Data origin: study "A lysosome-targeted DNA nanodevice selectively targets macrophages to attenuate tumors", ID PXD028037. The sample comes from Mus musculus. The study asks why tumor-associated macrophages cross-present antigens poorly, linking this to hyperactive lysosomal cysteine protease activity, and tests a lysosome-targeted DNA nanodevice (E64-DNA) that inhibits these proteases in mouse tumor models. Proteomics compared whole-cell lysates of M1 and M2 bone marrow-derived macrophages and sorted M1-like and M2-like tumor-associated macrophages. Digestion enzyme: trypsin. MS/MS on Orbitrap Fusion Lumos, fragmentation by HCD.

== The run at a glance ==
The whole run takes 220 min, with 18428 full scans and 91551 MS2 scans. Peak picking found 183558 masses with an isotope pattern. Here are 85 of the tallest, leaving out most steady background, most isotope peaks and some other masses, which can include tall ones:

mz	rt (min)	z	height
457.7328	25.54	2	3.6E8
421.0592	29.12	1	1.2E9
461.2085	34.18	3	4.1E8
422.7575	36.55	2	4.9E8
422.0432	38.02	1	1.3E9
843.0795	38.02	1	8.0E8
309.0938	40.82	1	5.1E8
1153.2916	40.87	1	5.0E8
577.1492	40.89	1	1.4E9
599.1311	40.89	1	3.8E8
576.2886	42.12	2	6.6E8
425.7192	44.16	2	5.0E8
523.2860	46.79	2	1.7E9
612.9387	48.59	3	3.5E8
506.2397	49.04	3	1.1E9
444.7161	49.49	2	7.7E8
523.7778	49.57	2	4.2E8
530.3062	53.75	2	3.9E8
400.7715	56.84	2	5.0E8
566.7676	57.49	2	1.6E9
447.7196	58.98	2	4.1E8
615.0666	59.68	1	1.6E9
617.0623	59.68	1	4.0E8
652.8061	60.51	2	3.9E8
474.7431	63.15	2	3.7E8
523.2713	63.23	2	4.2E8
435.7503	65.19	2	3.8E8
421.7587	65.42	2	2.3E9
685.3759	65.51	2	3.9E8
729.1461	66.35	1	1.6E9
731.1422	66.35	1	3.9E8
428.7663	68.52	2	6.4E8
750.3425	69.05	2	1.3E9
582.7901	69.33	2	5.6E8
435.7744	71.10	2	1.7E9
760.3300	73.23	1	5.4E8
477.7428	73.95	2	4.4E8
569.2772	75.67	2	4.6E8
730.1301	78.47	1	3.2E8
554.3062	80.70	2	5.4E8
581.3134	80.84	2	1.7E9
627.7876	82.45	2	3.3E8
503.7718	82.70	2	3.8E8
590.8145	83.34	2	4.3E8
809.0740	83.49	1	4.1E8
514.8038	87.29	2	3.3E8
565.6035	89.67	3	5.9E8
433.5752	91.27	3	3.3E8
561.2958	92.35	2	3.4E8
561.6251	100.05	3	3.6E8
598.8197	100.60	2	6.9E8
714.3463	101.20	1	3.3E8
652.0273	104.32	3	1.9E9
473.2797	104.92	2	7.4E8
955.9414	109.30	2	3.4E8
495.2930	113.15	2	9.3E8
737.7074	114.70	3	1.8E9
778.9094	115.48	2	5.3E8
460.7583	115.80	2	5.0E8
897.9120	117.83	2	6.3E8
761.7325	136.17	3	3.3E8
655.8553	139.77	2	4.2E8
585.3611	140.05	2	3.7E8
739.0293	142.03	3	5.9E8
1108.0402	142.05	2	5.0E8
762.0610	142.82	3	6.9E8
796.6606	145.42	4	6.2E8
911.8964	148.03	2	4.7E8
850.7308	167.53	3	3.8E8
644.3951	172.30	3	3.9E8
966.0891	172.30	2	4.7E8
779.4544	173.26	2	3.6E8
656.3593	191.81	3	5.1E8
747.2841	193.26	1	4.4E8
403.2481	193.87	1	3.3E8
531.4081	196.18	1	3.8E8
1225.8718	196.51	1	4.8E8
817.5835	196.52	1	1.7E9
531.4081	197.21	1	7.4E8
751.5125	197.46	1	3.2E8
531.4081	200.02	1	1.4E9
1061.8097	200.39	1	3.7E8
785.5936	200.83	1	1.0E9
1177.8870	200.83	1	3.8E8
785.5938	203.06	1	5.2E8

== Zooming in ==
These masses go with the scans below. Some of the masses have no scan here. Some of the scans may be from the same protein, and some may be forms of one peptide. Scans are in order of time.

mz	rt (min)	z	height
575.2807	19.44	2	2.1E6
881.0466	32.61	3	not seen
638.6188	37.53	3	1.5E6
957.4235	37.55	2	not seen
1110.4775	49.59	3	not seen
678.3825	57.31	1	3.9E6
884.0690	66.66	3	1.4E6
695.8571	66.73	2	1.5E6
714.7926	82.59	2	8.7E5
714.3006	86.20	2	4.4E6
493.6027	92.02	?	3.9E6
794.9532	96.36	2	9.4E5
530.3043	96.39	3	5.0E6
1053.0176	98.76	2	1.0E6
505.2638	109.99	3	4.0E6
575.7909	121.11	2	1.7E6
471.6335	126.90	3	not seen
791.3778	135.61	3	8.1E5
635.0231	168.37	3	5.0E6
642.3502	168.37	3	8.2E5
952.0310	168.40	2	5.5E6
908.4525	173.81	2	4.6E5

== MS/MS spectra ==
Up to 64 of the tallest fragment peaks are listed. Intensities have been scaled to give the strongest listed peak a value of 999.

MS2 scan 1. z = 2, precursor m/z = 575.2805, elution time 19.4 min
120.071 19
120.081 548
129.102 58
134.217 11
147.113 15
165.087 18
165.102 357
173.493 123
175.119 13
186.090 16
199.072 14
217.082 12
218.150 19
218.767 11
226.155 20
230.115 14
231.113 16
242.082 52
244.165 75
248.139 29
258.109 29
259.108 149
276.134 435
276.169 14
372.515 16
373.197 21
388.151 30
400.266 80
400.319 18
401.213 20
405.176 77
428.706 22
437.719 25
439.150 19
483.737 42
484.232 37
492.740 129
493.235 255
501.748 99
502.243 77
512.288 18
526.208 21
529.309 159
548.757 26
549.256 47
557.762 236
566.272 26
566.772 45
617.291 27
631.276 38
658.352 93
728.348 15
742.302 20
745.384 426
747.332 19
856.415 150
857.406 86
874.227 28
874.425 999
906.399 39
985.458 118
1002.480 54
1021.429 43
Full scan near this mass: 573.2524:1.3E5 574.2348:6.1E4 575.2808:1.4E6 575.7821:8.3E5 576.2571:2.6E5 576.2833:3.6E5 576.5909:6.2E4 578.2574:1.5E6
Peak labels:
147.11: y1 +K
244.17: y2 +P
400.27: y3 +R
529.31: y4 +E
658.35: y5 +E
745.38: y6 +S
373.20: y6²⁺
874.43: y7 +E
437.72: y7²⁺
1002.48: y8 +Q
501.75: y8²⁺
276.13: b2 +FQ
405.18: b3 +E
906.40: b7
129.10: y1-H2O
226.16: y2-H2O
512.29: y4-NH3
856.42: y7-H2O
857.41: y7-NH3
428.71: y7-H2O²⁺
985.46: y8-NH3
492.74: y8-H2O²⁺
493.24: y8-NH3²⁺
259.11: b2-NH3
388.15: b3-NH3
248.14: a2
566.27: precursor-H2O²⁺
566.77: precursor-NH3²⁺
199.07: internal ES-H2O
217.08: internal ES
230.12: internal QE-CO
258.11: internal QE
120.08: Imm-F
Assignment: FQESEERPK
Certainty: secure, 99%

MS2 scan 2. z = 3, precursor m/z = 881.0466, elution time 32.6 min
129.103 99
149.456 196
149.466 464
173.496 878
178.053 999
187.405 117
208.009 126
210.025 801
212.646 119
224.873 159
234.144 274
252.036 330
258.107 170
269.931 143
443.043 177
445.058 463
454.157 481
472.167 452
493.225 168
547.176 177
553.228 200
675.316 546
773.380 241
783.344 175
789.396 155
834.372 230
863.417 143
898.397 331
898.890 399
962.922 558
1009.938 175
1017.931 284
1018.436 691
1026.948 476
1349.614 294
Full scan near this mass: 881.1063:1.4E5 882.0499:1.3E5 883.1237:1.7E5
Peak labels:
234.14: y2 +SK
493.23: y5 +SGD
1349.61: y13
675.32: y13²⁺
783.34: y15²⁺ +SE
898.40: y17²⁺ +ET
962.92: y18²⁺ +E
1026.95: y19²⁺ +Q
129.10: y1-H2O
1017.93: y19-H2O²⁺
1018.44: y19-NH3²⁺
472.17: b5-H2O
898.89: y17²⁺ M+1
Assignment: ESGDTVQEETSEPNSEKSDVSGDSK
Certainty: probable, 90%

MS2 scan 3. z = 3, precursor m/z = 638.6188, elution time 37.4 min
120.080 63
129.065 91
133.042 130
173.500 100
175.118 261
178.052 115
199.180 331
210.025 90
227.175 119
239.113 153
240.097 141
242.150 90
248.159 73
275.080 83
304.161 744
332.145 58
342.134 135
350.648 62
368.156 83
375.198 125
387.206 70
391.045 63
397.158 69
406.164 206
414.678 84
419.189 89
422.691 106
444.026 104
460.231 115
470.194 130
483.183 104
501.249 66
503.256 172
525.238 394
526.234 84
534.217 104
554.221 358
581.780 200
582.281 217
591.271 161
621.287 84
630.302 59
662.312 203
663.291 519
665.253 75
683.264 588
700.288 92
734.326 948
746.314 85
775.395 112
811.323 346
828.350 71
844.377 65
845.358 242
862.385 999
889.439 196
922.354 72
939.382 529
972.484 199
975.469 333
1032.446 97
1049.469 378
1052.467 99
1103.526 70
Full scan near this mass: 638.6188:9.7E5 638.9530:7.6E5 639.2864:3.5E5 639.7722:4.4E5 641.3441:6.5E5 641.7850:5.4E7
Peak labels:
175.12: y1 +R
304.16: y2 +E
375.20: y3 +A
503.26: y4 +Q
663.29: y5 +C(cam)
332.15: y5²⁺
734.33: y6 +A
862.39: y7 +Q
975.47: y8 +L
1103.53: y9 +Q
239.11: b2 +TH
368.16: b3 +E
483.18: b4 +D
554.22: b5 +A
683.26: b6 +E
342.13: b6²⁺
811.32: b7 +Q
406.16: b7²⁺
939.38: b8 +Q
470.19: b8²⁺
1052.47: b9 +L
844.38: y7-H2O
845.36: y7-NH3
422.69: y7-H2O²⁺
665.25: b6-H2O
397.16: b7-H2O²⁺
922.35: b8-NH3
242.15: internal QL
133.04: Imm-C(cam)
Assignment: THEDAEQQLQAC(cam)QAER
Certainty: secure, 99%

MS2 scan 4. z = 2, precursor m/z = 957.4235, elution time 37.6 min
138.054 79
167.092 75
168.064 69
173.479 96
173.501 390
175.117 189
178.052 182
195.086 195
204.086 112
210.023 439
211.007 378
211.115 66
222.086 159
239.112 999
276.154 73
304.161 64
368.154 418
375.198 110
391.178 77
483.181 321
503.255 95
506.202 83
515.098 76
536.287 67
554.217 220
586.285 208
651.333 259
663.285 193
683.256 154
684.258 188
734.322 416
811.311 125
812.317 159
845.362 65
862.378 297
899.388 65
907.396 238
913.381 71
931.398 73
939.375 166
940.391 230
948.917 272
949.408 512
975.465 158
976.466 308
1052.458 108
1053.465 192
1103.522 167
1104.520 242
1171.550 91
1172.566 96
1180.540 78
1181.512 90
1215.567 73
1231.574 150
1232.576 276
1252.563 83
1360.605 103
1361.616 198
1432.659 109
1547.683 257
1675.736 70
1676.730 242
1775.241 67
Same neutral mass as scan 3, in a different charge state and at about the same time. Shared peaks include that scan's y2, y3, y4, y5, y6, y7, y8 and y9.
Peak labels:
175.12: y1 +R
304.16: y2 +E
375.20: y3 +A
503.26: y4 +Q
663.29: y5 +C(cam)
734.32: y6 +A
862.38: y7 +Q
975.47: y8 +L
1103.52: y9 +Q
1231.57: y10 +Q
1360.61: y11 +E
1675.74: y14 +EDA
239.11: b2 +TH
368.15: b3 +E
483.18: b4 +D
554.22: b5 +A
683.26: b6 +E
811.31: b7 +Q
939.38: b8 +Q
1052.46: b9 +L
845.36: y7-NH3
211.12: a2
948.92: precursor-NH3²⁺
Assignment: THEDAEQQLQAC(cam)QAER
Certainty: secure, 99%

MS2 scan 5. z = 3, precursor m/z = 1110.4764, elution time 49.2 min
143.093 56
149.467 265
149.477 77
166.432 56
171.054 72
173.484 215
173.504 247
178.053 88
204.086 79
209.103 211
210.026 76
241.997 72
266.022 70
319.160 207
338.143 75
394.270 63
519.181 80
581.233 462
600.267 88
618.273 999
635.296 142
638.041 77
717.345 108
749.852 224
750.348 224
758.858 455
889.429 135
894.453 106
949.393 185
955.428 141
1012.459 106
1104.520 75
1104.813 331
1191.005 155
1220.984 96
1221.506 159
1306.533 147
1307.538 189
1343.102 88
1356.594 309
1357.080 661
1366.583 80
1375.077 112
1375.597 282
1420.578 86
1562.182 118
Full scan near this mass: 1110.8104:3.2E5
Peak labels:
319.16: y3 +GDK
618.27: y6 +PSD
717.35: y7 +V
889.43: y9 +TA
635.30: y13²⁺
955.43: y20²⁺
1012.46: y21²⁺ +N
1191.01: y25²⁺
1375.08: y29²⁺
209.10: b2 +HA
338.14: b3 +E
581.23: b5 +QN(deam)
949.39: b9
1306.53: b13
1420.58: b14 +N
1220.98: b25²⁺
1356.59: b28²⁺ +TAV
600.27: y6-H2O
1366.58: y29-NH3²⁺
1104.81: precursor-NH3³⁺
1307.54: b13 M+1
Assignment: HAEQN(deam)GPVDGQGDNPGSQAAEHGADTAVPSDGDK
Certainty: probable, 90%

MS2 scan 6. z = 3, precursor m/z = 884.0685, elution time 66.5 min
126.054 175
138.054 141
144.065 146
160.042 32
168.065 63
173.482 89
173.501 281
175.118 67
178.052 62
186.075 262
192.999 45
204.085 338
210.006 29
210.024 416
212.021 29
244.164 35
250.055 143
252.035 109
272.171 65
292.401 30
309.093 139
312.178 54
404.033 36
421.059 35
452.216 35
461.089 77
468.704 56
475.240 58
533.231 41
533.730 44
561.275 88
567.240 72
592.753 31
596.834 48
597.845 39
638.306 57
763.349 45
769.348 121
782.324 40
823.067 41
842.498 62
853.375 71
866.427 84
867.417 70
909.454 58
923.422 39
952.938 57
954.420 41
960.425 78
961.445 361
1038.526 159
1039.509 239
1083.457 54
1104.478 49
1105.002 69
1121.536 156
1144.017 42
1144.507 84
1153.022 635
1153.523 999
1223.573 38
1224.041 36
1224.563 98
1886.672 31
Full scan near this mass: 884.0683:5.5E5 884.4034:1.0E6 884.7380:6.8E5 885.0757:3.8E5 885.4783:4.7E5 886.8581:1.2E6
Peak labels: no assignments
Assignment: no confident match

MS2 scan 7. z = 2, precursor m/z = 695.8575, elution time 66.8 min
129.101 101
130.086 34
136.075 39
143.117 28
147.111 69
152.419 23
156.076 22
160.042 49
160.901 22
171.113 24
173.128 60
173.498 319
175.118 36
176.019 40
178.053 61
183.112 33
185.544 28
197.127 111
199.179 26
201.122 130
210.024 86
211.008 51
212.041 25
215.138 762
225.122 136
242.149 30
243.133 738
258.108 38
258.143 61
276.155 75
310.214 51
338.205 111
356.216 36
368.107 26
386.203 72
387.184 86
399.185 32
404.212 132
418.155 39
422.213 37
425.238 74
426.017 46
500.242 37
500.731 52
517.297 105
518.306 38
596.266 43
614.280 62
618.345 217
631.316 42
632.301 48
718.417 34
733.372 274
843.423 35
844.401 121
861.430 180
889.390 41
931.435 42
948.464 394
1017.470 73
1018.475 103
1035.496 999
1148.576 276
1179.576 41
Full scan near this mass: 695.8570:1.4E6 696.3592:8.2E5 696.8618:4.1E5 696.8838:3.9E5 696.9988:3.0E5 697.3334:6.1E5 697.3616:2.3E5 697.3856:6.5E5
Peak labels:
147.11: y1 +K
276.16: y2 +E
404.21: y3 +Q
517.30: y4 +L
618.35: y5 +T
733.37: y6 +D
861.43: y7 +Q
948.46: y8 +S
1035.50: y9 +S
1148.58: y10 +I
243.13: b2 +EL
356.22: b3 +I
129.10: y1-H2O
130.09: y1-NH3
258.14: y2-H2O
386.20: y3-H2O
387.18: y3-NH3
843.42: y7-H2O
844.40: y7-NH3
422.21: y7-H2O²⁺
931.44: y8-NH3
1018.48: y9-NH3
225.12: b2-H2O
338.21: b3-H2O
425.24: b4-H2O
215.14: a2
173.13: internal IS-CO
183.11: internal IS-H2O
201.12: internal IS
242.15: internal LQ
258.11: internal QE
418.16: internal SSQD
Assignment: ELISSQDTLQEK
Certainty: secure, 99%

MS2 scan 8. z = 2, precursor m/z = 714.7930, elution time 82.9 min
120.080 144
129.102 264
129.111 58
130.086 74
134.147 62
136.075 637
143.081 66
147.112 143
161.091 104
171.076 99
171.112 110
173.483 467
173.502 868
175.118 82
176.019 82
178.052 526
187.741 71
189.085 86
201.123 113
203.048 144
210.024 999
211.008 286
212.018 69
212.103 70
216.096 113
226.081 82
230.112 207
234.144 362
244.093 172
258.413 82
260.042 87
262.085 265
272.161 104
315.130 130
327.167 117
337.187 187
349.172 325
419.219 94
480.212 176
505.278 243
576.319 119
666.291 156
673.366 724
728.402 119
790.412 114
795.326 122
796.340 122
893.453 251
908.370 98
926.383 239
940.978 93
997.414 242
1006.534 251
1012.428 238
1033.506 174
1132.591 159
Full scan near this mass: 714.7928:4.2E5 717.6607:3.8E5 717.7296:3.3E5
Peak labels:
147.11: y1 +K
234.14: y2 +S
349.17: y3 +N(deam)
480.21: y4 +M
666.29: y5 +W
795.33: y6 +E
926.38: y7 +M
997.41: y8 +A
189.09: b2 +ST
129.10: y1-H2O
130.09: y1-NH3
908.37: y7-H2O
171.08: b2-H2O
161.09: a2
Assignment: STNEAMEWMN(deam)SK
Certainty: secure, 99%

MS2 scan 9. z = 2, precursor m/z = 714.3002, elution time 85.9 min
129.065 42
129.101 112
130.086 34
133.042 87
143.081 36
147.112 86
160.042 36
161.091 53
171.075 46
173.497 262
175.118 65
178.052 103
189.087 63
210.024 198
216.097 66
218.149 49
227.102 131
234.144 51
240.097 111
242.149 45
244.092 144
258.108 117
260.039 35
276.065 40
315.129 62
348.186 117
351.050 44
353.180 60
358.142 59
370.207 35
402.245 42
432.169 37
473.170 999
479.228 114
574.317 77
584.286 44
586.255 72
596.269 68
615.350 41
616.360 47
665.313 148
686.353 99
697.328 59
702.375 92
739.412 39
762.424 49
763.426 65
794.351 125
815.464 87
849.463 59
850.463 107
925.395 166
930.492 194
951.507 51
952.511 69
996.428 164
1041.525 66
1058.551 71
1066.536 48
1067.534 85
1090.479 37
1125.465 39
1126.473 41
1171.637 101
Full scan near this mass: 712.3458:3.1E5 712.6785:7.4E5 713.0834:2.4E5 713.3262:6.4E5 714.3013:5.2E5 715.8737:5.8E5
Relative to scan 8, this peptide measures about 0.99 Da lighter. Shared peaks include that scan's b2, y1 and y2. Moved by the same mass: scan 8's y3 to 348.19, y4 to 479.23, y5 to 665.31, y6 to 794.35, y7 to 925.40.
Peak labels:
147.11: y1 +K
234.14: y2 +S
348.19: y3 +N
479.23: y4 +M
665.31: y5 +W
794.35: y6 +E
925.40: y7 +M
996.43: y8 +A
1125.47: y9 +E
189.09: b2 +ST
432.17: b4 +NE
129.10: y1-H2O
130.09: y1-NH3
171.08: b2-H2O
161.09: a2
315.13: internal NEA
1126.47: y9 M+1
Assignment: STNEAMEWMNSK
Certainty: secure, 99%

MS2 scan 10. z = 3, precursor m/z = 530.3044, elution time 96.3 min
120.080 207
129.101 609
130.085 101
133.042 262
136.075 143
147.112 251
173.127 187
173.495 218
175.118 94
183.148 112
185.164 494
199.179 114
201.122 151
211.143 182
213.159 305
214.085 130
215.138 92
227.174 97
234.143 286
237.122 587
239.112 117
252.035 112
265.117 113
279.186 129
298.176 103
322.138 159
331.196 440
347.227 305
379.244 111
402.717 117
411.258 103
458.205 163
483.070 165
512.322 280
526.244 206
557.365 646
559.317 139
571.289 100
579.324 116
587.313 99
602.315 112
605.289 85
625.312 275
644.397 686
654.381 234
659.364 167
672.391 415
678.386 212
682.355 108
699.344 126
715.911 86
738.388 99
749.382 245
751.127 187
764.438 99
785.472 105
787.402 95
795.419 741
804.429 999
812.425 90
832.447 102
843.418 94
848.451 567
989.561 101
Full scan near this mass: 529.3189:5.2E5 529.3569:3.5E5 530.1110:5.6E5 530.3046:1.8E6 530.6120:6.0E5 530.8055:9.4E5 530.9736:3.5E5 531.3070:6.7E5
Peak labels:
147.11: y1 +K
234.14: y2 +S
347.23: y3 +I
557.37: y5 +PI
279.19: y5²⁺
644.40: y6 +S
804.43: y7 +C(cam)
402.72: y7²⁺
672.39: b6
785.47: b7 +I
678.39: b12²⁺
129.10: y1-H2O
130.09: y1-NH3
787.40: y7-NH3
654.38: b6-H2O
298.18: internal SPI
411.26: internal SPII
458.21: internal IC(cam)SP
133.04: Imm-C(cam)
Assignment: IKELTSIC(cam)SPIISK
Certainty: secure, 99%

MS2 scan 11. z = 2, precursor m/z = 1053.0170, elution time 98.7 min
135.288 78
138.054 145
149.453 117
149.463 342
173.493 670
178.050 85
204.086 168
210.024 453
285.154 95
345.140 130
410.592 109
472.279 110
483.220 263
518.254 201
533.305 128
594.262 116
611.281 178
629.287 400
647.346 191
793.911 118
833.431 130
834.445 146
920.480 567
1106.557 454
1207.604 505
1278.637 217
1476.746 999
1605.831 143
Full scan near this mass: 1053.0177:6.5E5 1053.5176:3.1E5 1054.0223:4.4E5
Peak labels:
533.31: y5
647.35: y6 +N
920.48: y9 +SSV
1106.56: y10 +W
1207.60: y11 +T
1278.64: y12 +A
1476.75: y14 +PT
285.15: b4
629.29: b7 +SEQ
793.91: y15-H2O²⁺
483.22: b6-H2O
611.28: b7-H2O
345.14: internal SEQ
Assignment: AGVGSEQPTATWSSVNSSALR
Certainty: probable, 90%

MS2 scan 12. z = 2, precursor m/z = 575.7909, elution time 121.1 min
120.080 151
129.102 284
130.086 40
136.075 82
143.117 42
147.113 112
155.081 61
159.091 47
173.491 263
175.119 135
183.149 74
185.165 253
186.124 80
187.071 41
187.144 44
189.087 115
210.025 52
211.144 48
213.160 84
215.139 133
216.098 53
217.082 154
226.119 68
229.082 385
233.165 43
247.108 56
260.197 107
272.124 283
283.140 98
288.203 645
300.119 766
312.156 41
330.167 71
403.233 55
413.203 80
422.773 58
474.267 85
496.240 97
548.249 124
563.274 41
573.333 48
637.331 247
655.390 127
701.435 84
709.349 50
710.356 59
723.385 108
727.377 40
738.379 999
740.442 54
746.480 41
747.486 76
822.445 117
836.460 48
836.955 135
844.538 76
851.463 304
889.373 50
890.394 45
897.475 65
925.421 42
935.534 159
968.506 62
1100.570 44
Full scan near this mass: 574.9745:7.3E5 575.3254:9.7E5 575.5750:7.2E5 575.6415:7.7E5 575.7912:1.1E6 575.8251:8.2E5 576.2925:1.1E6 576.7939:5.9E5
Peak labels:
175.12: y1 +R
288.20: y2 +L
403.23: y3 +D
474.27: y4 +A
637.33: y5 +Y
738.38: y6 +T
851.46: y7 +I
229.08: b2 +(ac)-AD
300.12: b3 +A
413.20: b4 +I
496.24: b5-H2O
272.12: a3
187.07: internal DA
187.14: internal IT-CO
215.14: internal IT
136.08: Imm-Y
Assignment: (ac)-ADAITYADLR
Certainty: secure, 99%

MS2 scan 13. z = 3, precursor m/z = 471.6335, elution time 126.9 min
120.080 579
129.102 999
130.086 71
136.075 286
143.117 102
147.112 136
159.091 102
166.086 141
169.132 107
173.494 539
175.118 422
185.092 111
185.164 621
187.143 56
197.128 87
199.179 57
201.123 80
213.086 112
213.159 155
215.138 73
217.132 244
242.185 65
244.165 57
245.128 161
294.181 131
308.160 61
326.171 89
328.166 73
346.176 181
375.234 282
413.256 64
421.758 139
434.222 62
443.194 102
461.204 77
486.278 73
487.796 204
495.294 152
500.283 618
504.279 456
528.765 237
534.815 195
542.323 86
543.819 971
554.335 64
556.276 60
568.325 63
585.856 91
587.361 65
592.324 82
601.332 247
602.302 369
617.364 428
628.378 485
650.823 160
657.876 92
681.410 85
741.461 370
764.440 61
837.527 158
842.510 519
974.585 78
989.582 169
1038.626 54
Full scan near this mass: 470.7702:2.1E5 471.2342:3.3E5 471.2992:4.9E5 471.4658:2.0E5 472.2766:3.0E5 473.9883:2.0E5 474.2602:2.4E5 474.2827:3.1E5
Peak labels: no assignments
Assignment: unassigned
Seems to contain ions of: VLDPFTIKPLDR (3+, m/z 471.94): y1 175.12, b2 213.16, y4 500.28, y5 628.38, y6 741.46, y7 842.51, y8 989.58

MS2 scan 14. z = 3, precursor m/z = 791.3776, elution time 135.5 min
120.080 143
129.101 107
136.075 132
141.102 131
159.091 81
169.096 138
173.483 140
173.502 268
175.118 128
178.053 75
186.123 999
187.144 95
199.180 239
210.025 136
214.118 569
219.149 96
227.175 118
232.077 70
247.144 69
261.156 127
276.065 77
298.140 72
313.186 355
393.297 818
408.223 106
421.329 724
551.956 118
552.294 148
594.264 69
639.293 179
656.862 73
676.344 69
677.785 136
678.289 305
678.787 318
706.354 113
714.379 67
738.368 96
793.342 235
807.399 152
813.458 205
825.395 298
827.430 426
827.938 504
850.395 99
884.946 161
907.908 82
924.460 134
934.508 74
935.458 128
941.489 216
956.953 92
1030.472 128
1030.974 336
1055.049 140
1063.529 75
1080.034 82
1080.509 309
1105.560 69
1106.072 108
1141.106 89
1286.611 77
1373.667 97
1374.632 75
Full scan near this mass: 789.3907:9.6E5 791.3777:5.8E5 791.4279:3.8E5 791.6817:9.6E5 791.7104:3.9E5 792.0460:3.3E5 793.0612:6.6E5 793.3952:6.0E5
Peak labels:
261.16: y2 +NK
408.22: y3 +F
639.29: y5 +C(cam)A
738.37: y6 +V
825.40: y7 +S
924.46: y8 +V
1286.61: y11 +AYQ
1373.67: y12 +S
956.95: y17²⁺
1030.47: y18²⁺ +F
214.12: b2 +NV
313.19: b3 +V
129.10: y1-H2O
186.12: a2
120.08: Imm-F
136.08: Imm-Y
Assignment: NVVFVDMGHSAYQVSVC(cam)AFNK
Certainty: secure, 99%

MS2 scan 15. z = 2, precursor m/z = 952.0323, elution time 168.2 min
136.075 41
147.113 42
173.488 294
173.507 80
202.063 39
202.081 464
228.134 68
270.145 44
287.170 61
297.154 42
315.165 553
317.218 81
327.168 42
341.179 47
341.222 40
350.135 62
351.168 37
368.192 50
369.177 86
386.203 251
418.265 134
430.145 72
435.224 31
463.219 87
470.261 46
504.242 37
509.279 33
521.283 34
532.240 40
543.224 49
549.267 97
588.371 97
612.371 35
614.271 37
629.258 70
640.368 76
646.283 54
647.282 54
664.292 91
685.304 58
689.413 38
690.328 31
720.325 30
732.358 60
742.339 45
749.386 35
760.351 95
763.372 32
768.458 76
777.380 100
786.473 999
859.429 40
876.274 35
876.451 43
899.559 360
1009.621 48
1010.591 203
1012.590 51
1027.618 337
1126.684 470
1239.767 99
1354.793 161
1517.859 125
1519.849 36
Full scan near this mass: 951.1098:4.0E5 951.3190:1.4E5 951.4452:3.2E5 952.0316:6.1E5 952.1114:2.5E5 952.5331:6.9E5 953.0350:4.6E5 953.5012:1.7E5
Peak labels:
147.11: y1 +K
317.22: y3 +GI
418.27: y4 +T
588.37: y6 +GL
689.41: y7 +T
786.47: y8 +P
899.56: y9 +L
1027.62: y10 +Q
1126.68: y11 +V
1239.77: y12 +I
1354.79: y13 +D
1517.86: y14 +Y
202.08: b2 +SN
315.17: b3 +L
386.20: b4 +A
549.27: b5 +Y
664.29: b6 +D
777.38: b7 +I
876.45: b8 +V
768.46: y8-H2O
1010.59: y10-NH3
297.15: b3-H2O
368.19: b4-H2O
369.18: b4-NH3
532.24: b5-NH3
646.28: b6-H2O
760.35: b7-NH3
287.17: a3
749.39: a7
228.13: internal NL
350.14: internal AYD
463.22: internal LAYD
470.26: internal PTGLT
136.08: Imm-Y
Assignment: SNLAYDIVQLPTGLTGIK
Certainty: secure, 99%

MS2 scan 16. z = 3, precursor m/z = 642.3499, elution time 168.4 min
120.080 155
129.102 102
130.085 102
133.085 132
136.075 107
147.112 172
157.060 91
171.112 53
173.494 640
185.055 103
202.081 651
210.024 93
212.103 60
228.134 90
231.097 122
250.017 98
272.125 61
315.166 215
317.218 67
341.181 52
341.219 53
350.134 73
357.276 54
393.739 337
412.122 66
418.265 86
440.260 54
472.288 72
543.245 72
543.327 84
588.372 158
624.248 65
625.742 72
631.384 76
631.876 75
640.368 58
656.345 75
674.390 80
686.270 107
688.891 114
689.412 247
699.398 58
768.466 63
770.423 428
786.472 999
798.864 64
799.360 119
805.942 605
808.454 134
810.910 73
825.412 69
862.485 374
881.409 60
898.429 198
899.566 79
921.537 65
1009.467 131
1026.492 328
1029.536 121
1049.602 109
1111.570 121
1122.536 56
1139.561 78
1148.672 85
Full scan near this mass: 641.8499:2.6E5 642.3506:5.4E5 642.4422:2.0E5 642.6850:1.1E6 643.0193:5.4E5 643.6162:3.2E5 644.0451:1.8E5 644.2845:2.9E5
Compared with scan 15, the neutral mass is about 21.98 Da heavier. Recurring here: that scan's b3, y1, y3, y4, y6, y7, y8 and y9. Moved by the same mass: that scan's b6 to 686.27, b7 to 799.36, b8 to 898.43.
Peak labels:
147.11: y1 +K
317.22: y3 +GI
418.27: y4 +T
588.37: y6 +GL
689.41: y7 +T
786.47: y8 +P
393.74: y8²⁺
899.57: y9 +L
688.89: y13²⁺
770.42: y14²⁺ +Y
805.94: y15²⁺ +A
862.49: y16²⁺ +L
202.08: b2 +SN
315.17: b3 +L
686.27: b6 +AYD(na)
799.36: b7 +I
898.43: b8 +V
1026.49: b9 +Q
1139.56: b10 +L
129.10: y1-H2O
130.09: y1-NH3
768.47: y8-H2O
185.06: b2-NH3
881.41: b8-NH3
1009.47: b9-NH3
1122.54: b10-NH3
1111.57: a10
171.11: internal GL
228.13: internal NL
341.22: internal IVQ
136.08: Imm-Y
Assignment: SNLAYDIVQLPTGLTGIK plus a sodium ion in place of a proton (+21.982 Da), site not determined
Certainty: probable, 90%

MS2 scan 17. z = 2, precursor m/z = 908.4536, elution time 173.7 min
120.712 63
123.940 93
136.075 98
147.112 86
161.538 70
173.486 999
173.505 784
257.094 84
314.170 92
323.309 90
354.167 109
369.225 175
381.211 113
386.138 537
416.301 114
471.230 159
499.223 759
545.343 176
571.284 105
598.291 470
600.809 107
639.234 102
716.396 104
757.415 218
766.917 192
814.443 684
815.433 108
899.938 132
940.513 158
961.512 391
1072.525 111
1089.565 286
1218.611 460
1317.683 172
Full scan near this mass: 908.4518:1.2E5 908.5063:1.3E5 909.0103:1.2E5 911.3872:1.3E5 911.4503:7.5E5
Peak labels:
147.11: y1 +K
416.30: y3 +LR
545.34: y4 +E
757.42: y6 +PD
814.44: y7 +G
961.51: y8 +F
1089.57: y9 +Q
1218.61: y10 +E
1317.68: y11 +V
257.09: b2 +C(pyrocam)L
386.14: b3 +E
499.22: b4 +L
598.29: b5 +V
600.81: y10-H2O²⁺
471.23: a4
899.94: precursor-NH3²⁺
Assignment: C(pyrocam)LELVEQFGPDELRK
Certainty: favoured, 75%
Close rivals: something else (outside chance, 25%)

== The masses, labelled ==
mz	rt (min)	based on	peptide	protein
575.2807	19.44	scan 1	FQESEERPK	Hspa4
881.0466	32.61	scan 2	ESGDTVQEETSEPNSEKSDVSGDSK	Pak1ip1
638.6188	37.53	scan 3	THEDAEQQLQAC(cam)QAER	Cd72
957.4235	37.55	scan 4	THEDAEQQLQAC(cam)QAER	Cd72
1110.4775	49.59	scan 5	HAEQN(deam)GPVDGQGDNPGSQAAEHGADTAVPSDGDK	Hspa4
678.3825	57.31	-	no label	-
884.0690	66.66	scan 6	no label	-
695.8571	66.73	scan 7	ELISSQDTLQEK	Cd72
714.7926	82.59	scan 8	STNEAMEWMN(deam)SK	Hspa4
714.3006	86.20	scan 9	STNEAMEWMNSK	Hspa4
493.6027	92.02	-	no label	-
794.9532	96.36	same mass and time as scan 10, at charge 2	IKELTSIC(cam)SPIISK	Hspa4
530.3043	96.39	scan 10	IKELTSIC(cam)SPIISK	Hspa4
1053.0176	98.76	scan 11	AGVGSEQPTATWSSVNSSALR	Cd72
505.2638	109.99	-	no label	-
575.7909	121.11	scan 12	(ac)-ADAITYADLR	Cd72
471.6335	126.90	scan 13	no label	-
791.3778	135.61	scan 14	NVVFVDMGHSAYQVSVC(cam)AFNK	Hspa4
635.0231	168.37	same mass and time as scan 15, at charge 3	SNLAYDIVQLPTGLTGIK	Hspa4
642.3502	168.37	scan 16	SNLAYDIVQLPTGLTGIK and a sodium ion in place of a proton (+21.982 Da), position not fixed by the fragments	Hspa4
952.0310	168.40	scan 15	SNLAYDIVQLPTGLTGIK	Hspa4
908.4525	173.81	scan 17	C(pyrocam)LELVEQFGPDELRK (uncertain)	Tbrg4, if the peptide is right

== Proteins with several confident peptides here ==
- Scans 1, 5, 8, 9, 10, 14, 15 and 16: 6 peptides of Heat shock 70 kDa protein 4 (Hspa4, Q61316). These scans cover residues 85-102, 197-217, 690-698, 738-749, 773-786 and 800-833 of its 841 residues.
- Scans 3, 4, 7, 11 and 12: 4 peptides of B-cell differentiation antigen CD72 (Cd72, P21855). These scans cover residues 2-11, 63-83, 163-174 and 177-192 of its 354 residues.